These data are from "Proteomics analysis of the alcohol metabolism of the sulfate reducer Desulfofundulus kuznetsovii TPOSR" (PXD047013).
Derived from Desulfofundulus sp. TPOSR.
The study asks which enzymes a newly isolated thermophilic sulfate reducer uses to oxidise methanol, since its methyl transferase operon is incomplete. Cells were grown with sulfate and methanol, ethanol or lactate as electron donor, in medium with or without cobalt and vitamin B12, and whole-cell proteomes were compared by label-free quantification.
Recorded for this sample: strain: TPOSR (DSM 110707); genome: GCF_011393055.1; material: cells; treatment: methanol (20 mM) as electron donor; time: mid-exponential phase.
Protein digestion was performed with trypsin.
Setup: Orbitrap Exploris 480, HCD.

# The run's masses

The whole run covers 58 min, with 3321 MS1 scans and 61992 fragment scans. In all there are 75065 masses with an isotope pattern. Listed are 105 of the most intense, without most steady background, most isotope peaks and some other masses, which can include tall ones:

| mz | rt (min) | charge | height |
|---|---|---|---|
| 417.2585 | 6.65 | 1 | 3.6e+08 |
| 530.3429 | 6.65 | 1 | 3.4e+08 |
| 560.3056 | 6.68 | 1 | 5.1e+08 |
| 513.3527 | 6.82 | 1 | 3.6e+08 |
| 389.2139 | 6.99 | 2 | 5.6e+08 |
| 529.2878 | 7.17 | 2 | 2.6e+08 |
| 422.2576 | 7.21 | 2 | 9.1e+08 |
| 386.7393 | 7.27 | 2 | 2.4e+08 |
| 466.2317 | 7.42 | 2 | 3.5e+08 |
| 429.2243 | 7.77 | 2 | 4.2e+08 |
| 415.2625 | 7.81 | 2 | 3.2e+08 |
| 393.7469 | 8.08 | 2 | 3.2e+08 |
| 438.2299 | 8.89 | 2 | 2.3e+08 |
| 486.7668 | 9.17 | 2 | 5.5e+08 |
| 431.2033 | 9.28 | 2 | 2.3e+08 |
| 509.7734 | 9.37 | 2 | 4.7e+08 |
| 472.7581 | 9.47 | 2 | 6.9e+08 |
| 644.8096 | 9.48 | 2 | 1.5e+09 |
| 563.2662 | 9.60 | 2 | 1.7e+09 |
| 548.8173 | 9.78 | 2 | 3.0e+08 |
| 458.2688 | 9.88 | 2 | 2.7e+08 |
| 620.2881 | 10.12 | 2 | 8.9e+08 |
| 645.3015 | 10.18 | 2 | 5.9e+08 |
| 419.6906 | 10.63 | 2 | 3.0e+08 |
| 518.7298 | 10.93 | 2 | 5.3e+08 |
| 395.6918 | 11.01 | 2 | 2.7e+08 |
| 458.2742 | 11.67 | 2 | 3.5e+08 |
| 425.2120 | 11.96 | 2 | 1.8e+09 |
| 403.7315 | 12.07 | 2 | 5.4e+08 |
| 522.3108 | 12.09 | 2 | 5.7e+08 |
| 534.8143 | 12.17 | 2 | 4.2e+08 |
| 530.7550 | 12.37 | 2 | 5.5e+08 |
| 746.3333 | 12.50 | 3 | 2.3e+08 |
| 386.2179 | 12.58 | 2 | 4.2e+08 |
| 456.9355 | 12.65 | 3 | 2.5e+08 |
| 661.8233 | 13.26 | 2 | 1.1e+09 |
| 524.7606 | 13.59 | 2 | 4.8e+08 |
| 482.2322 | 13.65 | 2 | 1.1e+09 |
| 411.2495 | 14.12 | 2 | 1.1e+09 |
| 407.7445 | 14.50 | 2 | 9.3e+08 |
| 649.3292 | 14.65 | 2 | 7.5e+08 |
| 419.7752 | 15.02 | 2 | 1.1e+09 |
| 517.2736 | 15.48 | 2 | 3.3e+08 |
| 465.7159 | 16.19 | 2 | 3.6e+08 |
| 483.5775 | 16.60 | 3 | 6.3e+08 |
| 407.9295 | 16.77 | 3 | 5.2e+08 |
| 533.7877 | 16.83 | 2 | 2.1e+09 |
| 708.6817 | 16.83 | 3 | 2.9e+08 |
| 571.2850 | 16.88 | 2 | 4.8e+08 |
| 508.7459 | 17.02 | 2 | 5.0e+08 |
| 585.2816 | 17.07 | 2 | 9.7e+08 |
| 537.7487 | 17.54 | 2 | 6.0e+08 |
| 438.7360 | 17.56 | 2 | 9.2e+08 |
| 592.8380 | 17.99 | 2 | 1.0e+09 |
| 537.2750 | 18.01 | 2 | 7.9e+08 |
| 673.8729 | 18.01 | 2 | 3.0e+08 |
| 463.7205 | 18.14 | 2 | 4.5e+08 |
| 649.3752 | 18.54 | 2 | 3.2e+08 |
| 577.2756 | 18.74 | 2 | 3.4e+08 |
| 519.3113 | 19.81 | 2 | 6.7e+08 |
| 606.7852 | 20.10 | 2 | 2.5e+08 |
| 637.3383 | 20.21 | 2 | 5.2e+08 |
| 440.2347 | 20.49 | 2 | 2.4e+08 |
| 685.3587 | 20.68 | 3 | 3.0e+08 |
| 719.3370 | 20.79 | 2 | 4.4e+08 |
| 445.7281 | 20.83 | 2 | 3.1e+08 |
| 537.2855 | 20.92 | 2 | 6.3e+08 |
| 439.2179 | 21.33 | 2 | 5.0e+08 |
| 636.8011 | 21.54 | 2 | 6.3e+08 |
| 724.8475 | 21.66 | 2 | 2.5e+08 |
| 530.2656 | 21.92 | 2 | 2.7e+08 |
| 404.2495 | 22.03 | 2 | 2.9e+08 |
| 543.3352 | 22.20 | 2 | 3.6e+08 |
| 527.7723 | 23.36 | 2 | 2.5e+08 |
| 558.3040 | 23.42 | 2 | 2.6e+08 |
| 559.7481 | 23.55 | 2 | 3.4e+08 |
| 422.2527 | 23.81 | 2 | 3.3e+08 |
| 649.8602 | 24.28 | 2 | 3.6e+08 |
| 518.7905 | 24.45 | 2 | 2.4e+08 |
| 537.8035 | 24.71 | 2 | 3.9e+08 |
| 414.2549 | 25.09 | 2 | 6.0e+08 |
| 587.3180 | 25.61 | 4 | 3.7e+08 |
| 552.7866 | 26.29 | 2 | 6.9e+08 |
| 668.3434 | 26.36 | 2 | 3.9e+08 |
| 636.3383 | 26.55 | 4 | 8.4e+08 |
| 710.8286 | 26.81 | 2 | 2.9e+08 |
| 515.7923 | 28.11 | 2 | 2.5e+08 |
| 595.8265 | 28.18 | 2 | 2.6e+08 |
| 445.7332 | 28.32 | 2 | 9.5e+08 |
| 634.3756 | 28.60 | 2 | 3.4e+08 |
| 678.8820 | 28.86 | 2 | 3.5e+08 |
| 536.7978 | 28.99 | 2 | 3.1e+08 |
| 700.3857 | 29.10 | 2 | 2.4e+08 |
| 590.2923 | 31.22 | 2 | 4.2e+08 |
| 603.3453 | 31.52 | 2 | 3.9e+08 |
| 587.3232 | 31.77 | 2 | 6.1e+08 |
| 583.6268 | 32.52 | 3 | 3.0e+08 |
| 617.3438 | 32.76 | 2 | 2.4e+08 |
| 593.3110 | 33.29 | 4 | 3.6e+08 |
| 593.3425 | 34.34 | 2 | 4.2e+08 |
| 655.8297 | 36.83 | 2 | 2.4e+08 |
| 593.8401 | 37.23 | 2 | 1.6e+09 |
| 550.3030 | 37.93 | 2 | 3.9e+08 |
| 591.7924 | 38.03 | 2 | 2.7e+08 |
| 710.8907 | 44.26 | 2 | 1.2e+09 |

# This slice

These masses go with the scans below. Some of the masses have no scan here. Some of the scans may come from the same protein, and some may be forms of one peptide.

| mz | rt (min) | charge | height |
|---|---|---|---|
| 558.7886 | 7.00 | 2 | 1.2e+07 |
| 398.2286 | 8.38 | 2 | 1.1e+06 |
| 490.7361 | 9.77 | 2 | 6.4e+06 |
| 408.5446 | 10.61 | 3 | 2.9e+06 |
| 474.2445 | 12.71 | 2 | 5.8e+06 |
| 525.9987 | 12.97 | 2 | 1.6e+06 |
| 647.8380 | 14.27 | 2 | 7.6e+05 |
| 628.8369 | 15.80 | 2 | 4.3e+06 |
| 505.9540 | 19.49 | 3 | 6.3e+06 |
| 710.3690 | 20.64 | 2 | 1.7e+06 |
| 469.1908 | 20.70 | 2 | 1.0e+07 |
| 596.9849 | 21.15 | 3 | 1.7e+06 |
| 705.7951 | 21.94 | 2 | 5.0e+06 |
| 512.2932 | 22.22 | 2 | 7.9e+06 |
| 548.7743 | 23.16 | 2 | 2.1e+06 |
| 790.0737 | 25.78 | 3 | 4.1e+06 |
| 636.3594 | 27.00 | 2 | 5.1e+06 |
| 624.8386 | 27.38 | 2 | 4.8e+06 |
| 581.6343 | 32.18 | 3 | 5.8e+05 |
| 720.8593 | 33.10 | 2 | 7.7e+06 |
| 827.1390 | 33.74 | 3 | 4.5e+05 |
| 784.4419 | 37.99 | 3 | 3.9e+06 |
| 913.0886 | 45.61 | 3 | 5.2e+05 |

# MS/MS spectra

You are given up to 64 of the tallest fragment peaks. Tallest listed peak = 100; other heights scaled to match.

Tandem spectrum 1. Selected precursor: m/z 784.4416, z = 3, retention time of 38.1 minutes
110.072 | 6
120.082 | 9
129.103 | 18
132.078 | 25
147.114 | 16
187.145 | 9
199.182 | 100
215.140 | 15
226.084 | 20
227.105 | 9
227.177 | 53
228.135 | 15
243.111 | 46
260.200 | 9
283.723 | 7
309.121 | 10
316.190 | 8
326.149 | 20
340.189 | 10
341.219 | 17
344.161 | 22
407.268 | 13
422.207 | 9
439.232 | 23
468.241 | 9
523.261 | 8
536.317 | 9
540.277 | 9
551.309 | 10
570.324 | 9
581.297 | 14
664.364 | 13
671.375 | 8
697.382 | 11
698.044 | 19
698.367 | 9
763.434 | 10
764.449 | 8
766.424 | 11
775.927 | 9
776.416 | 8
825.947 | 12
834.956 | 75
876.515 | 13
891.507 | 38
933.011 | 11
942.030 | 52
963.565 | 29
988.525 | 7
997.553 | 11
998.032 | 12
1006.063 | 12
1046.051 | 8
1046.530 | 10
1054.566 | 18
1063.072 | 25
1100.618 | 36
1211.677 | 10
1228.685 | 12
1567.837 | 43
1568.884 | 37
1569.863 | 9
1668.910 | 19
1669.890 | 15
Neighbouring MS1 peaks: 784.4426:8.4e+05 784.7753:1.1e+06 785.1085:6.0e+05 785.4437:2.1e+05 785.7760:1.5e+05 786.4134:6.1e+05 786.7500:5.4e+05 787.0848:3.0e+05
Annotated peaks: 147.114 y1, 260.200 y2, 407.268 y3, 536.317 y4, 664.364 y5, 763.434 y6, 876.515 y7, 963.565 y8, 1100.618 y9, 1228.685 y10, 671.375 y11++, 1567.837 y13, 1668.910 y14, 834.956 y14++, 891.507 y15++, 942.030 y16++, 1006.063 y17++, 1063.072 y18++, 227.177 b2, 341.219 b3, 570.324 b5, 129.103 y1-H2O, 775.927 y13-NH3++, 825.947 y14-H2O++, 933.011 y16-H2O++, 997.553 y17-NH3++, 1054.566 y18-NH3++, 199.182 a2, 187.145 int TI-CO, 215.140 int TI, 227.105 int PE, 228.135 int IN, 243.111 int NQ, 316.190 int TIT, 326.149 int NQT-H2O, 340.189 int PEI, 344.161 int NQT, 110.072 imm(H), 120.082 imm(F)
Match: IINQTITPEIQHSLVQEFIK, 0.99
From: ATP synthase subunit b (atpF, A0A1M6HP03, Desulfofundulus thermosubterraneus)

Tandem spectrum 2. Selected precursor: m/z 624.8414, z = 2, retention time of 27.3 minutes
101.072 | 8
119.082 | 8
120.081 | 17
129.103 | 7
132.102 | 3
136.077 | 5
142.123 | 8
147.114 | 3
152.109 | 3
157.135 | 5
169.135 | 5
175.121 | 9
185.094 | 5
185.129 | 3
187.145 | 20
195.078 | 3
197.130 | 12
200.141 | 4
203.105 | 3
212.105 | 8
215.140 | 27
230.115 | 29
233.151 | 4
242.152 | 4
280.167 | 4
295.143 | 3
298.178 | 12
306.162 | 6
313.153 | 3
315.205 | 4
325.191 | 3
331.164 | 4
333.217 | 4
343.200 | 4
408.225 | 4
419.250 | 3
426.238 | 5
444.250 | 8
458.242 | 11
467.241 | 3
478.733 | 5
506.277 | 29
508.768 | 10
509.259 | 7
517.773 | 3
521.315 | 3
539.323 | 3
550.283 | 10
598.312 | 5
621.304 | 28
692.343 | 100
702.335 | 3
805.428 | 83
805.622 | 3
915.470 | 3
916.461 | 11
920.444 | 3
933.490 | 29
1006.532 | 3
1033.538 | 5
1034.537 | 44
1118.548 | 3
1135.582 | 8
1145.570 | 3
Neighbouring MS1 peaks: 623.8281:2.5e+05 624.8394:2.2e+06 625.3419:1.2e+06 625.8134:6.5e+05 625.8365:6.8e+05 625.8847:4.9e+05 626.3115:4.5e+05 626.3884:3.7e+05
Annotated peaks: 175.121 y1, 306.162 y2, 419.250 y3, 506.277 y4, 621.304 y5, 692.343 y6, 805.428 y7, 933.490 y8, 467.241 y8++, 1034.537 y9, 517.773 y9++, 1135.582 y10, 215.140 b2, 444.250 b4, 915.470 y8-H2O, 916.461 y8-NH3, 458.242 y8-H2O++, 508.768 y9-H2O++, 509.259 y9-NH3++, 1118.548 y10-NH3, 197.130 b2-H2O, 298.178 b3-H2O, 426.238 b4-H2O, 539.323 b5-H2O, 187.145 a2, 157.135 int IA-CO, 185.094 int TT-H2O, 185.129 int IA, 203.105 int TT, 212.105 int TQ-H2O, 230.115 int TQ, 242.152 int QI, 313.153 int TTQ-H2O, 325.191 int TQI-H2O, 331.164 int TTQ, 343.200 int TQI, 101.072 imm(Q)
Match: LTTQIADSIMR, 0.99
From: GTP cyclohydrolase 1 (folE, A0A1M6DG92, Desulfofundulus thermosubterraneus)

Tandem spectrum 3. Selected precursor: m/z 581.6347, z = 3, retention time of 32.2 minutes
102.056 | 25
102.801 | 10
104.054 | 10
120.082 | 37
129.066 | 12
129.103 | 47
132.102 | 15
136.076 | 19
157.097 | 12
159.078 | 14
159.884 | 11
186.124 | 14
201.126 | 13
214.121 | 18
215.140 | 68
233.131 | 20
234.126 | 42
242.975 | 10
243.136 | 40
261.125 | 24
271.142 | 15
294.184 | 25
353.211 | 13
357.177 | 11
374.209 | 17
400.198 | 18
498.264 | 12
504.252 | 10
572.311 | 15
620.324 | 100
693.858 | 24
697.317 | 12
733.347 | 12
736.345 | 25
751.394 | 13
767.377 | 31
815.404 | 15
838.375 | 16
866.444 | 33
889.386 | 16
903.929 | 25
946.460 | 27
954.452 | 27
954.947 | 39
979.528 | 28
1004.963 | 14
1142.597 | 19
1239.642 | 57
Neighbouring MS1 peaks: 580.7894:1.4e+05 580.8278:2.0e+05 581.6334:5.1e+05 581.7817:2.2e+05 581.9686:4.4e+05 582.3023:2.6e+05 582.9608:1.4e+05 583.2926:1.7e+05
Annotated peaks: 294.184 y2, 767.377 y6, 866.444 y7, 979.528 y8, 1142.597 y9, 1239.642 y10, 620.324 y10++, 693.858 y11++, 815.404 y13++, 243.136 b2, 357.177 b3, 504.252 b4, 129.103 y1-H2O, 215.140 a2, 233.131 int PY-CO, 261.125 int PY, 374.209 int PYL, 102.056 imm(E), 120.082 imm(F), 136.076 imm(Y)
Match: LENFPYLVSDRDFK, 0.99
From: Iron-only hydrogenase maturation protein HydG (SAMN02745219_01259, A0A1M6ENG3, Desulfofundulus thermosubterraneus)

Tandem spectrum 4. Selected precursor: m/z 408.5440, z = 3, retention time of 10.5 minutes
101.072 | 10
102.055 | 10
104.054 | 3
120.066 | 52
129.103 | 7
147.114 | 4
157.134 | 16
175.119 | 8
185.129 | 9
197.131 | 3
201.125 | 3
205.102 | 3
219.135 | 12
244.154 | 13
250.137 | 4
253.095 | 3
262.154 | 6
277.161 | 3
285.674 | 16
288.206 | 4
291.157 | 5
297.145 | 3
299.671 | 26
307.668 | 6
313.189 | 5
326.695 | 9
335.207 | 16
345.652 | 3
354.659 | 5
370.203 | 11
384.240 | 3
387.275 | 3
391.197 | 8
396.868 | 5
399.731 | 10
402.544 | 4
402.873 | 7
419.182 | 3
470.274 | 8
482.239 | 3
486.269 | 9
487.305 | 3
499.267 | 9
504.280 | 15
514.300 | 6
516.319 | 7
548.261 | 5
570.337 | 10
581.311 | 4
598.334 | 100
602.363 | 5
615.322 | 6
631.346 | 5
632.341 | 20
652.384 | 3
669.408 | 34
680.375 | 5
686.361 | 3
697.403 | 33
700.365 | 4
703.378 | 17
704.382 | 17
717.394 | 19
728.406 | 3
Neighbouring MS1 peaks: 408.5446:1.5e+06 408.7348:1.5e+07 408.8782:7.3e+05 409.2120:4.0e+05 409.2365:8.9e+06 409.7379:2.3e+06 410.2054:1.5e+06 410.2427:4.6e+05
Annotated peaks: 175.119 y1, 288.206 y2, 387.275 y3, 516.319 y4, 631.346 y5, 728.406 y6, 486.269 y8++, 370.203 y9+++, 253.095 b2, 205.102 b3++, 297.145 b5++, 354.659 b6++, 419.182 b7++, 307.668 y5-NH3++, 345.652 b6-H2O++, 402.544 parent-H2O+++, 402.873 parent-NH3+++, 102.055 imm(E)
Match: DHRSPDEVLR, 0.90
From: Iron-only hydrogenase maturation protein HydG (SAMN02745219_01259, A0A1M6ENG3, Desulfofundulus thermosubterraneus)

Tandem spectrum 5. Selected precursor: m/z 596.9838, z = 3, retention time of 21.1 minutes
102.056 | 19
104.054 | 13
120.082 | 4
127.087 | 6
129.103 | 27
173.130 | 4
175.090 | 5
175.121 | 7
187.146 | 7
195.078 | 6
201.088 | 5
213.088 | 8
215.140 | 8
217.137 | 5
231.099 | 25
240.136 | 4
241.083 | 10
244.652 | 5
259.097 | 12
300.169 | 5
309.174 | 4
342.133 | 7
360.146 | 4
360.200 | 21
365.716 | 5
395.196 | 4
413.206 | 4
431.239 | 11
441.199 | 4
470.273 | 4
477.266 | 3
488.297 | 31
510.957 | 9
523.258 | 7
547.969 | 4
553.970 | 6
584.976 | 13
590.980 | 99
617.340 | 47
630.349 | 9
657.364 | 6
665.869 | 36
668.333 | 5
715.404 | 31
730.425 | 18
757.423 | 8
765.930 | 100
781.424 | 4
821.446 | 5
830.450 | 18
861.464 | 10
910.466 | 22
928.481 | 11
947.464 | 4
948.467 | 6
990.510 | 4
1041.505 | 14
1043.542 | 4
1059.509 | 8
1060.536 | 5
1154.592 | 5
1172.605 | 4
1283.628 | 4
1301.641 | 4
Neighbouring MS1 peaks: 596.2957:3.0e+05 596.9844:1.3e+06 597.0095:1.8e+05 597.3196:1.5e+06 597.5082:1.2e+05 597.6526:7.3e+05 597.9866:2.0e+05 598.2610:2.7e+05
Annotated peaks: 175.121 y1, 360.200 y3, 488.297 y4, 244.652 y4++, 617.340 y5, 309.174 y5++, 730.425 y6, 365.716 y6++, 861.464 y7, 431.239 y7++, 990.510 y8, 630.349 y10++, 665.869 y11++, 715.404 y12++, 765.930 y13++, 510.957 y13+++, 830.450 y14++, 553.970 y14+++, 259.097 b2, 360.146 b3, 928.481 b8, 1059.509 b9, 1172.605 b10, 1301.641 b11, 300.169 y5-H2O++, 657.364 y11-NH3++, 757.423 y13-NH3++, 821.446 y14-H2O++, 241.083 b2-H2O, 342.133 b3-H2O, 441.199 b4-H2O, 668.333 b6-H2O, 781.424 b7-H2O, 910.466 b8-H2O, 1041.505 b9-H2O, 1154.592 b10-H2O, 1283.628 b11-H2O, 102.056 a1, 231.099 a2, 590.980 parent-H2O+++, 470.273 int ARLE, 104.054 imm(M)
Match: EETVARLEMIEKGQR, 0.99
From: Iron-only hydrogenase maturation protein HydG (SAMN02745219_01259, A0A1M6ENG3, Desulfofundulus thermosubterraneus)

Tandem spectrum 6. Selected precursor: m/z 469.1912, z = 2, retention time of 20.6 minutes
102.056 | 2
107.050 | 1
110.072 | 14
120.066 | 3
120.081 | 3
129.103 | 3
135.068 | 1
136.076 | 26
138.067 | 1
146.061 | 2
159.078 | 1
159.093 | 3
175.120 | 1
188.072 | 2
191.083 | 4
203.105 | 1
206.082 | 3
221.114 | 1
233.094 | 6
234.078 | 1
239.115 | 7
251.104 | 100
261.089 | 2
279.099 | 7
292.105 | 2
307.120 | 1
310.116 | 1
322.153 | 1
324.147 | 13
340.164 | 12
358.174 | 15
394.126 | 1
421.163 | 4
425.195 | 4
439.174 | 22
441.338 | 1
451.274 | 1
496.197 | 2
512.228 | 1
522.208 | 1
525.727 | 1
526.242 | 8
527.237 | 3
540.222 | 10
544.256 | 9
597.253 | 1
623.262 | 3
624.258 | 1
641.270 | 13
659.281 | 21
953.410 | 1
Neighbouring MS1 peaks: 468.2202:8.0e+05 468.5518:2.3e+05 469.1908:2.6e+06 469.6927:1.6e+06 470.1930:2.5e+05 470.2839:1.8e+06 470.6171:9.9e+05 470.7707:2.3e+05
Annotated peaks: 120.066 y1, 221.114 y2, 358.174 y3, 544.256 y4, 659.281 y5, 279.099 b2, 394.126 b3, 102.056 y1-H2O, 203.105 y2-H2O, 340.164 y3-H2O, 526.242 y4-H2O, 641.270 y5-H2O, 261.089 b2-H2O, 251.104 a2, 239.115 int HT, 324.147 int WH, 425.195 int WHT, 439.174 int DWH, 540.222 int DWHT, 110.072 imm(H), 136.076 imm(Y), 159.093 imm(W)
Match: DYDWHTT, 0.98
From: Iron-only hydrogenase maturation protein HydG (SAMN02745219_01259, A0A1M6ENG3, Desulfofundulus thermosubterraneus)

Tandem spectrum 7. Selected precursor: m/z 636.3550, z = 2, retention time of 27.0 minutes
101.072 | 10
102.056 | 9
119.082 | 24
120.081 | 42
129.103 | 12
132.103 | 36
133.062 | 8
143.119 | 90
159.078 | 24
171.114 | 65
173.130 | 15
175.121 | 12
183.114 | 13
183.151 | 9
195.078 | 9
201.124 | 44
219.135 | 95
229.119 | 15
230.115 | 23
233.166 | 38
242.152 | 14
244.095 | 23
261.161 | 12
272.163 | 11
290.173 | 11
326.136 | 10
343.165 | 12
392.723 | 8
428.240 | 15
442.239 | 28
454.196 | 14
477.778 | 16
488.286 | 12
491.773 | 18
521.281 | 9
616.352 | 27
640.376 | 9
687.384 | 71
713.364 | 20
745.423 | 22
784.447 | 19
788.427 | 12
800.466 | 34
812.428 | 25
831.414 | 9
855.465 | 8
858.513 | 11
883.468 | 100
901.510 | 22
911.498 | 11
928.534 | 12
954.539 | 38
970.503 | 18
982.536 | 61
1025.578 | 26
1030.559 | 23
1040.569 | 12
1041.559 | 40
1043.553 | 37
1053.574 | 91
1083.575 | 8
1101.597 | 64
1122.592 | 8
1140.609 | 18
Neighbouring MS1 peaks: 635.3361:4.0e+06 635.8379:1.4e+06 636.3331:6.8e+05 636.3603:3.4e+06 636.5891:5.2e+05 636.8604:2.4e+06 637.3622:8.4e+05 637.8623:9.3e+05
Annotated peaks: 132.103 y1, 219.135 y2, 290.173 y3, 788.427 y7, 901.510 y8, 1030.559 y9, 1101.597 y10, 171.114 b2, 242.152 b3, 640.376 b6, 883.468 b8, 442.239 b8++, 982.536 b9, 491.773 b9++, 1053.574 b10, 1140.609 b11, 201.124 y2-H2O, 272.163 y3-H2O, 1083.575 y10-H2O, 1122.592 b11-H2O, 143.119 a2, 954.539 a9, 1025.578 a10, 159.078 int AS, 244.095 int DQ, 343.165 int DQV, 101.072 imm(Q), 102.056 imm(E)
Match: AVAELRDQVASL, 0.99
From: ATP synthase subunit b (atpF, A0A1M6HP03, Desulfofundulus thermosubterraneus)

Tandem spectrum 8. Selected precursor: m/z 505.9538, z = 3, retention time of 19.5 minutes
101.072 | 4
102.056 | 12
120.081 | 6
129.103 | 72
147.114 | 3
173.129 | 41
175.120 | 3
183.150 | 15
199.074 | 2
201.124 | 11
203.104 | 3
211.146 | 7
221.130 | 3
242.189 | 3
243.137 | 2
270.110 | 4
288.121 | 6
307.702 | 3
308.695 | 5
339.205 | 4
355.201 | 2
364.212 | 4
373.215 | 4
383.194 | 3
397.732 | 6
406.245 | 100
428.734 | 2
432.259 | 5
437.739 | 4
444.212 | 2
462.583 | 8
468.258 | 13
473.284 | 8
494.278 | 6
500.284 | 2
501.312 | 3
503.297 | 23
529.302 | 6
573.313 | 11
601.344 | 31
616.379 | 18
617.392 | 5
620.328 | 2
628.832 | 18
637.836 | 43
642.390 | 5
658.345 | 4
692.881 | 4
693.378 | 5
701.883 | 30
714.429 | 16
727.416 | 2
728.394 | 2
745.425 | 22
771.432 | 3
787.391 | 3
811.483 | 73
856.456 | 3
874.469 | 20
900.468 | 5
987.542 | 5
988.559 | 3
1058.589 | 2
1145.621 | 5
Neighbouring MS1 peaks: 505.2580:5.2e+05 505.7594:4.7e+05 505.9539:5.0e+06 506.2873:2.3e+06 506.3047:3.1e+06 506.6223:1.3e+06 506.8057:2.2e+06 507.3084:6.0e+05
Annotated peaks: 147.114 y1, 432.259 y3, 503.297 y4, 616.379 y5, 308.695 y5++, 745.425 y6, 373.215 y6++, 874.469 y7, 437.739 y7++, 987.542 y8, 494.278 y8++, 1058.589 y9, 1145.621 y10, 573.313 y10++, 637.836 y11++, 701.883 y12++, 468.258 y12+++, 242.189 b2, 529.302 b5, 642.390 b6, 771.432 b7, 900.468 b8, 129.103 y1-H2O, 727.416 y6-H2O, 728.394 y6-NH3, 364.212 y6-H2O++, 856.456 y7-H2O, 428.734 y7-H2O++, 628.832 y11-H2O++, 692.881 y12-H2O++, 693.378 y12-NH3++, 500.284 parent-NH3+++, 270.110 int ESA-H2O, 288.121 int ESA, 102.056 imm(E)
Match: IKESALEEIAREK, 0.99
From: ATP synthase subunit b (atpF, A0A1M6HP03, Desulfofundulus thermosubterraneus)

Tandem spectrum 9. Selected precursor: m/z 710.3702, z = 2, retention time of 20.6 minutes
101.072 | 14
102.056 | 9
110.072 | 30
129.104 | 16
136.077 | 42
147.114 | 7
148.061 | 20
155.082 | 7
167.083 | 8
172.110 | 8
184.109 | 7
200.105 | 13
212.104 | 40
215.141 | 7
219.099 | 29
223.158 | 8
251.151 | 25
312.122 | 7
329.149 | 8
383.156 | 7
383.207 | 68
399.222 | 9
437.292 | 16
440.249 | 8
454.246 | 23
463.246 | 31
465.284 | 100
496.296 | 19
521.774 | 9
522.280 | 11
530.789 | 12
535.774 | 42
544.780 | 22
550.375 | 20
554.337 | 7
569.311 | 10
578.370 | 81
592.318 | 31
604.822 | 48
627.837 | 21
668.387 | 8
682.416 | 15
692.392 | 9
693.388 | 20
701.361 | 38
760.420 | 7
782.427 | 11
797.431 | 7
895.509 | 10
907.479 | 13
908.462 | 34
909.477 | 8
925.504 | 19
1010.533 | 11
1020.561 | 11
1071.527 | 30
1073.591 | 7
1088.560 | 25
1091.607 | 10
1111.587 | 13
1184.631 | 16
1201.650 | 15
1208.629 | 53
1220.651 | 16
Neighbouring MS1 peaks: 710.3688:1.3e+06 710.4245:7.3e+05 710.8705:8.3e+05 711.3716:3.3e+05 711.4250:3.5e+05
Annotated peaks: 148.061 y1, 219.099 y2, 907.479 y7, 1020.561 y8, 1091.607 y9, 1220.651 y10, 200.105 b2, 329.149 b3, 797.431 b7, 399.222 b7++, 925.504 b8, 463.246 b8++, 1088.560 b9, 544.780 b9++, 1201.650 b10, 1073.591 y9-H2O, 312.122 b3-NH3, 383.156 b4-NH3, 908.462 b8-NH3, 454.246 b8-H2O++, 1071.527 b9-NH3, 535.774 b9-H2O++, 1184.631 b10-NH3, 592.318 b10-H2O++, 627.837 b11-H2O++, 101.072 a1, 172.110 a2, 701.361 parent-H2O++, 102.056 imm(E), 136.077 imm(Y)
Match: QAEALRQQYLAE, 0.99
From: ATP synthase subunit b (atpF, A0A1M6HP03, Desulfofundulus thermosubterraneus)

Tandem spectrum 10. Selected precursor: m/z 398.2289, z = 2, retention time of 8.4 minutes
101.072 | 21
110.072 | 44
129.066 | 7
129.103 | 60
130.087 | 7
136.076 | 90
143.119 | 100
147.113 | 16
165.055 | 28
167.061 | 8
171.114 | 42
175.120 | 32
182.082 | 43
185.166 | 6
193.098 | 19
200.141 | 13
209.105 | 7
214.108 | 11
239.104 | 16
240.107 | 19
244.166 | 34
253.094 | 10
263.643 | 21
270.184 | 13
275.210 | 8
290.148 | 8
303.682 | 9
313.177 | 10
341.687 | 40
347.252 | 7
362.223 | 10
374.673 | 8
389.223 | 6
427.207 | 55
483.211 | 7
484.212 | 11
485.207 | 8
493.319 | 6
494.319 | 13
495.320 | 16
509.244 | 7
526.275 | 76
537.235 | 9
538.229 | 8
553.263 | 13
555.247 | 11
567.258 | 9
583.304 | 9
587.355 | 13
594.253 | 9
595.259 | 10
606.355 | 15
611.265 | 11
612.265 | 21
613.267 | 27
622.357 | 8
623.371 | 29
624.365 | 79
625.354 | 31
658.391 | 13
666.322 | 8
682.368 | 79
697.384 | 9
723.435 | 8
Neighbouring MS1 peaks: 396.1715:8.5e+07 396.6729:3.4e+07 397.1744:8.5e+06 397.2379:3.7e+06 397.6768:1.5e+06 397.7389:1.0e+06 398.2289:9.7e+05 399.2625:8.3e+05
Annotated peaks: 175.120 y1, 290.148 y2, 427.207 y3, 526.275 y4, 263.643 y4++, 625.354 y5, 313.177 y5++, 682.368 y6, 341.687 y6++, 171.114 b2, 270.184 b3, 509.244 y4-NH3, 143.119 a2, 389.223 parent-H2O++, 253.094 int HD, 110.072 imm(H)
Match: LGVVHDR, 0.99
From: TIGR03960 family B12-binding radical SAM protein (GFC01_03570, A0A6N7IMZ7, Desulfofundulus thermobenzoicus)

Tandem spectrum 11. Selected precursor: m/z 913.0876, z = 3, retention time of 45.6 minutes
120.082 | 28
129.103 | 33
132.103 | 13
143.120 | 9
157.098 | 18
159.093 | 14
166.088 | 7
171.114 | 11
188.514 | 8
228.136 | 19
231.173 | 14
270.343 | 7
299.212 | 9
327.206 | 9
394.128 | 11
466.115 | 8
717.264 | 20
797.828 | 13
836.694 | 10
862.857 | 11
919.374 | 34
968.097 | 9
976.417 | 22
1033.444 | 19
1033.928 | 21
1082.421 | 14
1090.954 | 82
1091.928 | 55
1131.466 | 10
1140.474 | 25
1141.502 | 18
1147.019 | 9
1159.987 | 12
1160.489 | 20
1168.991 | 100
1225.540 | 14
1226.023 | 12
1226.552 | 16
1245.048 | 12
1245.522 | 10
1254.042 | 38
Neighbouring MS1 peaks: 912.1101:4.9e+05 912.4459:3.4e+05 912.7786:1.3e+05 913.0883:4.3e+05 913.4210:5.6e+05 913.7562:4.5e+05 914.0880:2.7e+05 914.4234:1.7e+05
Annotated peaks: 132.103 y1, 231.173 y2, 394.128 b3, 717.264 b5, 919.374 b7, 797.828 b13++, 1033.444 b18++, 1090.954 b19++, 1140.474 b20++, 1168.991 b21++, 1225.540 b22++, 1254.042 b23++, 1082.421 b19-NH3++, 1131.466 b20-H2O++, 1159.987 b21-H2O++, 1160.489 b21-NH3++, 1245.048 b23-H2O++, 1245.522 b23-NH3++, 129.103 int VG-CO, 143.120 int GI-CO, 157.098 int VG, 171.114 int GI, 228.136 int GGI, 327.206 int VGLG, 159.093 imm(W)
Match: DYDWHTTAMDRAMEGGIDDVGLGVL, 0.75 / DYDWHTTAMDRAMEGGIDDVGIGVL, 0.10
The I/L forms fit the peaks equally well.
From: Iron-only hydrogenase maturation protein HydG (SAMN02745219_01259, A0A1M6ENG3, Desulfofundulus thermosubterraneus)

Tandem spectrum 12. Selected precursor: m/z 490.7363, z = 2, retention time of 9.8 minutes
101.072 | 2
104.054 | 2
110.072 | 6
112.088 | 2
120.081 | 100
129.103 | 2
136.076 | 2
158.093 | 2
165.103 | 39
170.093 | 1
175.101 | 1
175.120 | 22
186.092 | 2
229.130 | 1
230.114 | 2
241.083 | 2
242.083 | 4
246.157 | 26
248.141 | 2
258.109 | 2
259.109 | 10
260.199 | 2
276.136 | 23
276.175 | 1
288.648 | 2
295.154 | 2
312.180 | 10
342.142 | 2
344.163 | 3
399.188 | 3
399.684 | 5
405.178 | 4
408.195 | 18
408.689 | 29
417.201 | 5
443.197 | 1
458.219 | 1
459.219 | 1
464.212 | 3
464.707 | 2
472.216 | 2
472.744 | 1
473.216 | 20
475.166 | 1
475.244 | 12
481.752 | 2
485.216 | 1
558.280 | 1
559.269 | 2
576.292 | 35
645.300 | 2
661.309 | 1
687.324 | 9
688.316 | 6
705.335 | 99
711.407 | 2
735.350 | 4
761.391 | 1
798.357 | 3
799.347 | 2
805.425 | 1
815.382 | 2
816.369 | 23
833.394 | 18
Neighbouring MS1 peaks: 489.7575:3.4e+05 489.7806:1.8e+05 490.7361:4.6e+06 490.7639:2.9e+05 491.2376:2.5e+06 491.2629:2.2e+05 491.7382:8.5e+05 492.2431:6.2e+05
Annotated peaks: 175.120 y1, 312.180 y2, 475.244 y3, 576.292 y4, 288.648 y4++, 705.335 y5, 833.394 y6, 417.201 y6++, 276.136 b2, 405.178 b3, 158.093 y1-NH3, 295.154 y2-NH3, 458.219 y3-NH3, 558.280 y4-H2O, 559.269 y4-NH3, 687.324 y5-H2O, 344.163 y5-H2O++, 815.382 y6-H2O, 816.369 y6-NH3, 408.195 y6-H2O++, 408.689 y6-NH3++, 259.109 b2-NH3, 248.141 a2, 230.114 int QE-CO, 258.109 int QE, 101.072 imm(Q), 110.072 imm(H), 112.088 imm(R-NH3), 120.081 imm(F), 136.076 imm(Y)
Match: FQETYHR, 0.99
From: Iron-only hydrogenase maturation protein HydG (SAMN02745219_01259, A0A1M6ENG3, Desulfofundulus thermosubterraneus)

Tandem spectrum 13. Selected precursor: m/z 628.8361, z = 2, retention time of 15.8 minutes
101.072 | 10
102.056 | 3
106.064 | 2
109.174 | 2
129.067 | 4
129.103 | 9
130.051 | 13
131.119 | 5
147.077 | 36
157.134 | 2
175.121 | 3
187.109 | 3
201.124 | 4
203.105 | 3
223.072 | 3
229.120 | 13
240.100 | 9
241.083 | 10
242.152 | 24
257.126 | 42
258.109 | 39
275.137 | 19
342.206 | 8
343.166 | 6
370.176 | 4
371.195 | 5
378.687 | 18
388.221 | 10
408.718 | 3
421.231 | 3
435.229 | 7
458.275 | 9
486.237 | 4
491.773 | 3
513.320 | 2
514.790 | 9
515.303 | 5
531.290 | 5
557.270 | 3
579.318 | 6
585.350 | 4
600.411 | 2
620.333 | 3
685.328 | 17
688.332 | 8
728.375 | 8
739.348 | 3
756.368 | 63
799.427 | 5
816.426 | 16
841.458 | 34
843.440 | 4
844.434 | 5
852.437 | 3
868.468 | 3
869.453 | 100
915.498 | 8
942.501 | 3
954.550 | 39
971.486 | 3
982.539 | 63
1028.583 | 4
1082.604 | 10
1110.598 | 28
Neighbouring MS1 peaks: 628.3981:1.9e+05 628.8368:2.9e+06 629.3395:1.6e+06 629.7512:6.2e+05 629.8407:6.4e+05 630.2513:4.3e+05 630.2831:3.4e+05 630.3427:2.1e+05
Annotated peaks: 147.077 y1, 275.137 y2, 388.221 y3, 486.237 b4, 557.270 b5, 685.328 b6, 343.166 b6++, 756.368 b7, 378.687 b7++, 869.453 b8, 435.229 b8++, 982.539 b9, 491.773 b9++, 1110.598 b10, 129.067 y1-H2O, 130.051 y1-NH3, 257.126 y2-H2O, 258.109 y2-NH3, 371.195 y3-NH3, 739.348 b7-NH3, 370.176 b7-NH3++, 728.375 a7, 841.458 a8, 1082.604 a10, 242.152 int IQ, 101.072 imm(Q), 102.056 imm(E)
Match: AREEAQAIIQQ, 0.99
From: ATP synthase subunit b (atpF, A0A1M6HP03, Desulfofundulus thermosubterraneus)

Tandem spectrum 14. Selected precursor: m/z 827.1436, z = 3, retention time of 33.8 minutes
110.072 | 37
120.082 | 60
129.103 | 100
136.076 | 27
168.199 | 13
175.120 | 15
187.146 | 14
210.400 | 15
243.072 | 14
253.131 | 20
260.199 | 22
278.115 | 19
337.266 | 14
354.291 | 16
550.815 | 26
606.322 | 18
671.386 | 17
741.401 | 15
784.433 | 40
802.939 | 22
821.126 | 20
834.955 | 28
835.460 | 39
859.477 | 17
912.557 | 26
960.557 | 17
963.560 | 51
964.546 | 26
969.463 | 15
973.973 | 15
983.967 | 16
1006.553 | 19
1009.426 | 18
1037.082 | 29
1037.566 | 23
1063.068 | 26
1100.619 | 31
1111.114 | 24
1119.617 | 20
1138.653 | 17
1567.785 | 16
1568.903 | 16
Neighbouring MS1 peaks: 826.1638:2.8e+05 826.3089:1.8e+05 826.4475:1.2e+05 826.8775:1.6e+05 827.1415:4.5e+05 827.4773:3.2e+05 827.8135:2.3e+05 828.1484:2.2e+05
Compared with scan 1, this peptide measures about 128.11 Da heavier. Recurring here: scan 1's y2, y8, y9, y11++, y14++ and y18++.
Annotated peaks: 260.199 y2, 963.560 y8, 1100.619 y9, 550.815 y9++, 671.386 y11++, 784.433 y13++, 834.955 y14++, 1063.068 y18++, 1119.617 y19++, 912.557 b8, 1138.653 b10, 1037.082 b18++, 129.103 y1-H2O, 606.322 y10-NH3++, 1111.114 y19-NH3++, 337.266 b3-H2O, 110.072 imm(H), 120.082 imm(F), 835.460 y14++ isotope
Match: KIINQTITPEIQHSLVQEFIK, 0.90
From: ATP synthase subunit b (atpF, A0A1M6HP03, Desulfofundulus thermosubterraneus)

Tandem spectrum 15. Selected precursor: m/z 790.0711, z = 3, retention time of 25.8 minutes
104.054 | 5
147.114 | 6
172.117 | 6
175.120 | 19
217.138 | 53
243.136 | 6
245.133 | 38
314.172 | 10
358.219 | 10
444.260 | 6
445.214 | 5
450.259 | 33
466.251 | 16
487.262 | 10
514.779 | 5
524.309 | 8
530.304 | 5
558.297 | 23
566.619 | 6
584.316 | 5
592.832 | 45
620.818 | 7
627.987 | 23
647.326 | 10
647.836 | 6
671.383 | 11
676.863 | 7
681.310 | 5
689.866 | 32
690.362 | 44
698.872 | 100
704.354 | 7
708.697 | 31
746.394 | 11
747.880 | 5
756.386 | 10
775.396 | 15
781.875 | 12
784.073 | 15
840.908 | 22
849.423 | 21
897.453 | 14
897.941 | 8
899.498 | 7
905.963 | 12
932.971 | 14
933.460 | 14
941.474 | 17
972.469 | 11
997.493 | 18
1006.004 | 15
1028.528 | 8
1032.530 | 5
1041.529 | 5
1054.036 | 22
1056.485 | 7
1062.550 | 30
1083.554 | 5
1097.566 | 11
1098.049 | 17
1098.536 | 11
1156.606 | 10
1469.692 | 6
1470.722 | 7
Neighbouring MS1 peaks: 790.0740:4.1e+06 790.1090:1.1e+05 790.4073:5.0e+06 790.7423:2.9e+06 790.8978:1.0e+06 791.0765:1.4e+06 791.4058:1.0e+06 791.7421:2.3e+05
Annotated peaks: 175.120 y1, 444.260 y4, 899.498 y8, 450.259 y8++, 514.779 y9++, 592.832 y10++, 698.872 y12++, 756.386 y13++, 849.423 y15++, 905.963 y16++, 941.474 y17++, 1006.004 y18++, 1062.550 y19++, 708.697 y19+++, 746.394 y20+++, 245.133 b2, 358.219 b3, 487.262 b4, 558.297 b5, 671.383 b6, 972.469 b9, 1469.692 b13, 1097.566 b20++, 584.316 y10-NH3++, 689.866 y12-H2O++, 690.362 y12-NH3++, 747.880 y13-NH3++, 840.908 y15-NH3++, 897.453 y16-NH3++, 932.971 y17-NH3++, 997.493 y18-NH3++, 1054.036 y19-NH3++, 217.138 a2, 530.304 a5, 784.073 parent-H2O+++, 243.136 int LE, 314.172 int LEA, 104.054 imm(M)
Match: MILEAIGEDPDREGLRETPAR, 0.99
From: GTP cyclohydrolase 1 (folE, A0A1M6DG92, Desulfofundulus thermosubterraneus)

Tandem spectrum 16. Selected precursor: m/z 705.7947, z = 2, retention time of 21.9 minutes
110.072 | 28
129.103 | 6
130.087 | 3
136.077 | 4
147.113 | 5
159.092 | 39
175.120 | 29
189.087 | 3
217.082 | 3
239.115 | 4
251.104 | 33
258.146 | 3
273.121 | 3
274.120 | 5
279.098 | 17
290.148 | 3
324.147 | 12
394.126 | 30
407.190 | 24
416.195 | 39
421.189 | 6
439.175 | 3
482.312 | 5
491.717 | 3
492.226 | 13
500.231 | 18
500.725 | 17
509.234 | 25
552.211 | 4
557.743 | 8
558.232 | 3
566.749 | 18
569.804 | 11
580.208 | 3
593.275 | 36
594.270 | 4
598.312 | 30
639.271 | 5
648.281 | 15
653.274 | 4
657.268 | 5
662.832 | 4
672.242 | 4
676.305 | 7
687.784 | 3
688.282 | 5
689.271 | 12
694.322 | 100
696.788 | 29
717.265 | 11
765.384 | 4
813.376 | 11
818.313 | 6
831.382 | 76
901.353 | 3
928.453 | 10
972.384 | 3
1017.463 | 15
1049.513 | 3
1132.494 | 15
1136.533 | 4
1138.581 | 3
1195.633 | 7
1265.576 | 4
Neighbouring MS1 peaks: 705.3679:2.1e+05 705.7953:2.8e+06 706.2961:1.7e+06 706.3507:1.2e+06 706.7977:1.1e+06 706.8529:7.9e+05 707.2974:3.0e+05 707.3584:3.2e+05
Compared with scan 6, the neutral mass is about 473.21 Da heavier. Recurring here: scan 6's b2 and b3. Moved by the same mass: that scan's y1 to 593.275 (y5 here), y2 to 694.322 (y6 here), y3 to 831.382 (y7 here), y4 to 1017.463 (y8 here), y5 to 1132.494 (y9 here).
Annotated peaks: 175.120 y1, 290.148 y2, 421.189 y3, 492.226 y4, 593.275 y5, 694.322 y6, 831.382 y7, 416.195 y7++, 1017.463 y8, 509.234 y8++, 1132.494 y9, 566.749 y9++, 648.281 y10++, 279.098 b2, 394.126 b3, 580.208 b4, 717.265 b5, 818.313 b6, 273.121 y2-NH3, 813.376 y7-H2O, 407.190 y7-H2O++, 500.231 y8-H2O++, 500.725 y8-NH3++, 557.743 y9-H2O++, 558.232 y9-NH3++, 639.271 y10-H2O++, 901.353 b7-H2O, 972.384 b8-H2O, 251.104 a2, 552.211 a4, 689.271 a5, 696.788 parent-H2O++, 239.115 int HT, 324.147 int WH, 439.175 int DWH, 110.072 imm(H), 136.077 imm(Y), 159.092 imm(W)
Match: DYDWHTTAMDR, 0.99
From: Iron-only hydrogenase maturation protein HydG (SAMN02745219_01259, A0A1M6ENG3, Desulfofundulus thermosubterraneus)

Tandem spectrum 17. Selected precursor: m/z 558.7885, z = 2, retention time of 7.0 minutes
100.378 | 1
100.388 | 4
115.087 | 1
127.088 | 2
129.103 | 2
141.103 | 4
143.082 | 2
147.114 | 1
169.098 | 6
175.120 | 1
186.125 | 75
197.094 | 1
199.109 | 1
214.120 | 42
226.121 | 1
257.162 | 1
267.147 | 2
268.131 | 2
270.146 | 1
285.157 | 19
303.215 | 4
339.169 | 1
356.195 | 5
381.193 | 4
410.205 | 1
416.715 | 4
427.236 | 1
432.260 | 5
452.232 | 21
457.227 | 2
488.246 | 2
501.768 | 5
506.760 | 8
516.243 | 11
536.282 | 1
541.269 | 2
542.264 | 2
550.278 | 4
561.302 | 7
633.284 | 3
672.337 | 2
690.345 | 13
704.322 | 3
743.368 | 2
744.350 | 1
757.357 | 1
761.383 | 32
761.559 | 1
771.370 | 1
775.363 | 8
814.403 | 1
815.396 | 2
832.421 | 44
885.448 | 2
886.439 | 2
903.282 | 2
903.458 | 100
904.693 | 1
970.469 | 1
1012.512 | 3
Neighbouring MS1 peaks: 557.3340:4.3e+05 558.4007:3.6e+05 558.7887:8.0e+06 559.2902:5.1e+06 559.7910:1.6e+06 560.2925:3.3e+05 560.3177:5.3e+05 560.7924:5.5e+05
Annotated peaks: 147.114 y1, 303.215 y2, 432.260 y3, 561.302 y4, 690.345 y5, 761.383 y6, 381.193 y6++, 832.421 y7, 416.715 y7++, 903.458 y8, 452.232 y8++, 501.768 y9++, 214.120 b2, 285.157 b3, 356.195 b4, 427.236 b5, 970.469 b9, 129.103 y1-H2O, 672.337 y5-H2O, 743.368 y6-H2O, 744.350 y6-NH3, 814.403 y7-H2O, 815.396 y7-NH3, 885.448 y8-H2O, 886.439 y8-NH3, 197.094 b2-NH3, 267.147 b3-H2O, 268.131 b3-NH3, 339.169 b4-NH3, 410.205 b5-NH3, 186.125 a2, 257.162 a3, 550.278 parent-NH3++, 115.087 int AA-CO, 143.082 int AA
Match: NVAAAEEERK, 0.99
From: ATP synthase subunit b (atpF, A0A1M6HP03, Desulfofundulus thermosubterraneus)

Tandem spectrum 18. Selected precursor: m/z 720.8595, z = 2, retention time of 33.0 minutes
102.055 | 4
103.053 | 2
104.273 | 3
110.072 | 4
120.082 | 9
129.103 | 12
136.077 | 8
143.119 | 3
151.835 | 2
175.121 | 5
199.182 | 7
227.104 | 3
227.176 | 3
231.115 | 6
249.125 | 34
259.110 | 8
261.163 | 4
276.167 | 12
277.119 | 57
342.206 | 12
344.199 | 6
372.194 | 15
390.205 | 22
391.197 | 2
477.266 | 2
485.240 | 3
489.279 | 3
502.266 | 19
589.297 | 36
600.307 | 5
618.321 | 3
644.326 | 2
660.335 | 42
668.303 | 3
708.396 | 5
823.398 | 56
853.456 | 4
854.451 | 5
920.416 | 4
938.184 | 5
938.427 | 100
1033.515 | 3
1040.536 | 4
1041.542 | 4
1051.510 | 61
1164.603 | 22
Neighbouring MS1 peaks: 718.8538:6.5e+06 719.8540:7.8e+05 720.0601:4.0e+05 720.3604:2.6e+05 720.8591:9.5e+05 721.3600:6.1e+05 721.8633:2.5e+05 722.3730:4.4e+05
Annotated peaks: 175.121 y1, 276.167 y2, 502.266 y4, 589.297 y5, 660.335 y6, 823.398 y7, 938.427 y8, 1051.510 y9, 1164.603 y10, 277.119 b2, 390.205 b3, 618.321 b5, 485.240 y4-NH3, 920.416 y8-H2O, 259.110 b2-H2O, 372.194 b3-H2O, 600.307 b5-H2O, 102.055 a1, 249.125 a2, 199.182 int LL-CO, 227.104 int PQ[Deamidated], 227.176 int LL, 261.163 int FL, 342.206 int LLD, 120.082 imm(F), 136.077 imm(Y)
Match: EFLLDYASPQ[Deamidated]TR, 0.95
From: Iron-only hydrogenase maturation protein HydG (SAMN02745219_01259, A0A1M6ENG3, Desulfofundulus thermosubterraneus)

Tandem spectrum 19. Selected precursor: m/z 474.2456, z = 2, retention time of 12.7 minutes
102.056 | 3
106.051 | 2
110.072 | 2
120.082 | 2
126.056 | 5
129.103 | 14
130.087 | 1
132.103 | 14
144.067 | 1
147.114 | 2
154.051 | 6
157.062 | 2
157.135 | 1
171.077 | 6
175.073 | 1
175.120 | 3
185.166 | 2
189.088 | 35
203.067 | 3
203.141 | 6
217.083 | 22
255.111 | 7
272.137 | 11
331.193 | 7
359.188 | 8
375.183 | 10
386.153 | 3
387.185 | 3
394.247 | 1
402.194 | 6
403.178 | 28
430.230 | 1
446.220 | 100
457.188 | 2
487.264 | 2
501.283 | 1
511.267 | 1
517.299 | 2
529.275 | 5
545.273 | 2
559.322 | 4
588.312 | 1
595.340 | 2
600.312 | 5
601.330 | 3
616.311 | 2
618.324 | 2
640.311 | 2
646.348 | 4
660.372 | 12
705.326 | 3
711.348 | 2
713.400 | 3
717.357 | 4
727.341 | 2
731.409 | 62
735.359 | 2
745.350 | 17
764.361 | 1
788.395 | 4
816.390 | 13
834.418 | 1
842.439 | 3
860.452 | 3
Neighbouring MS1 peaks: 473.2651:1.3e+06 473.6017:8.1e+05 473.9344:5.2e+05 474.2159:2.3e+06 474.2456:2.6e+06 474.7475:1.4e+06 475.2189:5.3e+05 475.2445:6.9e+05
Annotated peaks: 132.103 y1, 203.141 y2, 559.322 y5, 660.372 y6, 731.409 y7, 860.452 y8, 217.083 b2, 545.273 b5, 616.311 b6, 745.350 b7, 816.390 b8, 713.400 y7-H2O, 842.439 y8-H2O, 727.341 b7-H2O, 189.088 a2, 588.312 a6, 717.357 a7, 788.395 a8, 102.056 imm(E)
Match: SEATRAEAL, 0.99
From: GTP cyclohydrolase 1 (folE, A0A1M6DG92, Desulfofundulus thermosubterraneus)

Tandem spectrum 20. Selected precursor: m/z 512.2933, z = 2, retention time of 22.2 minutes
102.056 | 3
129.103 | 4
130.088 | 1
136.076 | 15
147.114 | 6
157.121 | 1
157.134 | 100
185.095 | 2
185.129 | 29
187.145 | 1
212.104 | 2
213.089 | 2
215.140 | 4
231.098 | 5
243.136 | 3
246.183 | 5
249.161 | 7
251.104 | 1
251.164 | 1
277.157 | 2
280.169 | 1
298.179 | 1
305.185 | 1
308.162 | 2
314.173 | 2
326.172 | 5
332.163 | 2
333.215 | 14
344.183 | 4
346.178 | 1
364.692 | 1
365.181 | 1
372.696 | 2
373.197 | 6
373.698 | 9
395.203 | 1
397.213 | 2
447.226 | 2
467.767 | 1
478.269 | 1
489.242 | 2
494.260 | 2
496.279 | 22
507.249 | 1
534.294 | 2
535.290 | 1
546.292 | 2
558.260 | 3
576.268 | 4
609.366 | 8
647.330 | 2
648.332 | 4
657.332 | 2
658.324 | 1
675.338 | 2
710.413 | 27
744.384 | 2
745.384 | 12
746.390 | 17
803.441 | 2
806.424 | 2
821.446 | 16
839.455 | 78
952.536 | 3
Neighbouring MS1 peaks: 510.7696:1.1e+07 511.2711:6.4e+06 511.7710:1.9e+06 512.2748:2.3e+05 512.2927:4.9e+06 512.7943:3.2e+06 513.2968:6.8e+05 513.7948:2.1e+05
Annotated peaks: 147.114 y1, 246.183 y2, 333.215 y3, 496.279 y4, 609.366 y5, 305.185 y5++, 710.413 y6, 839.455 y7, 952.536 y8, 185.129 b2, 314.173 b3, 129.103 y1-H2O, 130.088 y1-NH3, 478.269 y4-H2O, 821.446 y7-H2O, 467.767 y8-H2O++, 397.213 b4-H2O, 157.134 a2, 187.145 int TI-CO, 213.089 int ET-H2O, 215.140 int TI, 231.098 int ET, 243.136 int IE, 249.161 int IY-CO, 251.104 int YS, 277.157 int IY, 326.172 int IET-H2O, 344.183 int IET, 507.249 int ETIY, 102.056 imm(E), 136.076 imm(Y)
Match: AIETIYSVK, 0.99
From: Iron-only hydrogenase maturation protein HydG (SAMN02745219_01259, A0A1M6ENG3, Desulfofundulus thermosubterraneus)

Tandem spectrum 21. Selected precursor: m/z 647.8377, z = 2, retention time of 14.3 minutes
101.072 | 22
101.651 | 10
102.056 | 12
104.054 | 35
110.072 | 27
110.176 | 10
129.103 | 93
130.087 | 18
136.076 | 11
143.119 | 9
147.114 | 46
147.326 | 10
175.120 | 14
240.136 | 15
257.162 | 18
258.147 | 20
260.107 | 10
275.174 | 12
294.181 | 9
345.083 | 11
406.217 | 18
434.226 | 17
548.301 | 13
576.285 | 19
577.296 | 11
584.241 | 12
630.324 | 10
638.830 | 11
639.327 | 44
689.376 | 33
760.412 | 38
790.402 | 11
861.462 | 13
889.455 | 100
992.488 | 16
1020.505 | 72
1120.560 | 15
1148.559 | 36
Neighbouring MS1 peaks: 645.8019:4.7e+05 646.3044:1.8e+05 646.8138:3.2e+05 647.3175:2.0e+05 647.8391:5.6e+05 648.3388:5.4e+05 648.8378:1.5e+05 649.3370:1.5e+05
Annotated peaks: 147.114 y1, 275.174 y2, 406.217 y3, 576.285 b4, 689.376 b5, 760.412 b6, 889.455 b7, 1020.505 b8, 1148.559 b9, 129.103 y1-H2O, 130.087 y1-NH3, 257.162 y2-H2O, 258.147 y2-NH3, 992.488 y8-H2O, 1120.560 y9-H2O, 548.301 a4, 861.462 a7, 638.830 parent-H2O++, 639.327 parent-NH3++, 260.107 int MQ, 101.072 imm(Q), 102.056 imm(E), 104.054 imm(M), 136.076 imm(Y)
Match: RQQYLAEMQK, 0.99
From: ATP synthase subunit b (atpF, A0A1M6HP03, Desulfofundulus thermosubterraneus)

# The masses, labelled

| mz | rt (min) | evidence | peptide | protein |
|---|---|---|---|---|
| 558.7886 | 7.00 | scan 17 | NVAAAEEERK | atpF |
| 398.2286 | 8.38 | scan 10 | LGVVHDR | TIGR03960 family B12-binding radical SAM protein (A0A6N7IMZ7) |
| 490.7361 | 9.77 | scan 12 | FQETYHR | Iron-only hydrogenase maturation protein HydG (A0A1M6ENG3) |
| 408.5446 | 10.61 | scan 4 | DHRSPDEVLR | Iron-only hydrogenase maturation protein HydG (A0A1M6ENG3) |
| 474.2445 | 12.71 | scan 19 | SEATRAEAL | folE |
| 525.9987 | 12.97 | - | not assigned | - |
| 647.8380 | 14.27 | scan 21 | RQQYLAEMQK | atpF |
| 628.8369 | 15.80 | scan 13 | AREEAQAIIQQ | atpF |
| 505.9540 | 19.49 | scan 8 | IKESALEEIAREK | atpF |
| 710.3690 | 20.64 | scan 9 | QAEALRQQYLAE | atpF |
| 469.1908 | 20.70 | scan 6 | DYDWHTT | Iron-only hydrogenase maturation protein HydG (A0A1M6ENG3) |
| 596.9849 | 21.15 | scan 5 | EETVARLEMIEKGQR | Iron-only hydrogenase maturation protein HydG (A0A1M6ENG3) |
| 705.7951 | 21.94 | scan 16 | DYDWHTTAMDR | Iron-only hydrogenase maturation protein HydG (A0A1M6ENG3) |
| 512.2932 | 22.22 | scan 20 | AIETIYSVK | Iron-only hydrogenase maturation protein HydG (A0A1M6ENG3) |
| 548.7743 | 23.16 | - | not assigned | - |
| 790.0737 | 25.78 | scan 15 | MILEAIGEDPDREGLRETPAR | folE |
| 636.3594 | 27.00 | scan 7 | AVAELRDQVASL | atpF |
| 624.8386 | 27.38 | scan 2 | LTTQIADSIMR | folE |
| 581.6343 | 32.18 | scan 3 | LENFPYLVSDRDFK | Iron-only hydrogenase maturation protein HydG (A0A1M6ENG3) |
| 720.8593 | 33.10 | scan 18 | EFLLDYASPQ[Deamidated]TR | Iron-only hydrogenase maturation protein HydG (A0A1M6ENG3) |
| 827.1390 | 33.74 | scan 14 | KIINQTITPEIQHSLVQEFIK | atpF |
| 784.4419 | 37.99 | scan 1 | IINQTITPEIQHSLVQEFIK | atpF |
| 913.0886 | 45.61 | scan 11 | DYDWHTTAMDRAMEGGIDDVGLGVL (I or L uncertain) | Iron-only hydrogenase maturation protein HydG (A0A1M6ENG3) |

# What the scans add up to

- Scans 1, 7, 8, 9, 13, 14, 17 and 21: 8 peptides of ATP synthase subunit b (atpF, A0A1M6HP03, Desulfofundulus thermosubterraneus). These scans cover residues 46-81, 104-116, 119-130 and 137-157 of its 164 residues.
- Scans 2, 15 and 19: 3 peptides of GTP cyclohydrolase 1 (folE, A0A1M6DG92, Desulfofundulus thermosubterraneus). These scans cover residues 13-33, 121-131 and 173-181 of its 186 residues.
- Scans 3, 4, 5, 6, 11, 12, 16, 18 and 20: 9 peptides of Iron-only hydrogenase maturation protein HydG (SAMN02745219_01259, A0A1M6ENG3, Desulfofundulus thermosubterraneus). These scans cover residues 150-158, 193-199, 213-237, 281-294, 363-372, 420-431 and 452-466 of its 470 residues.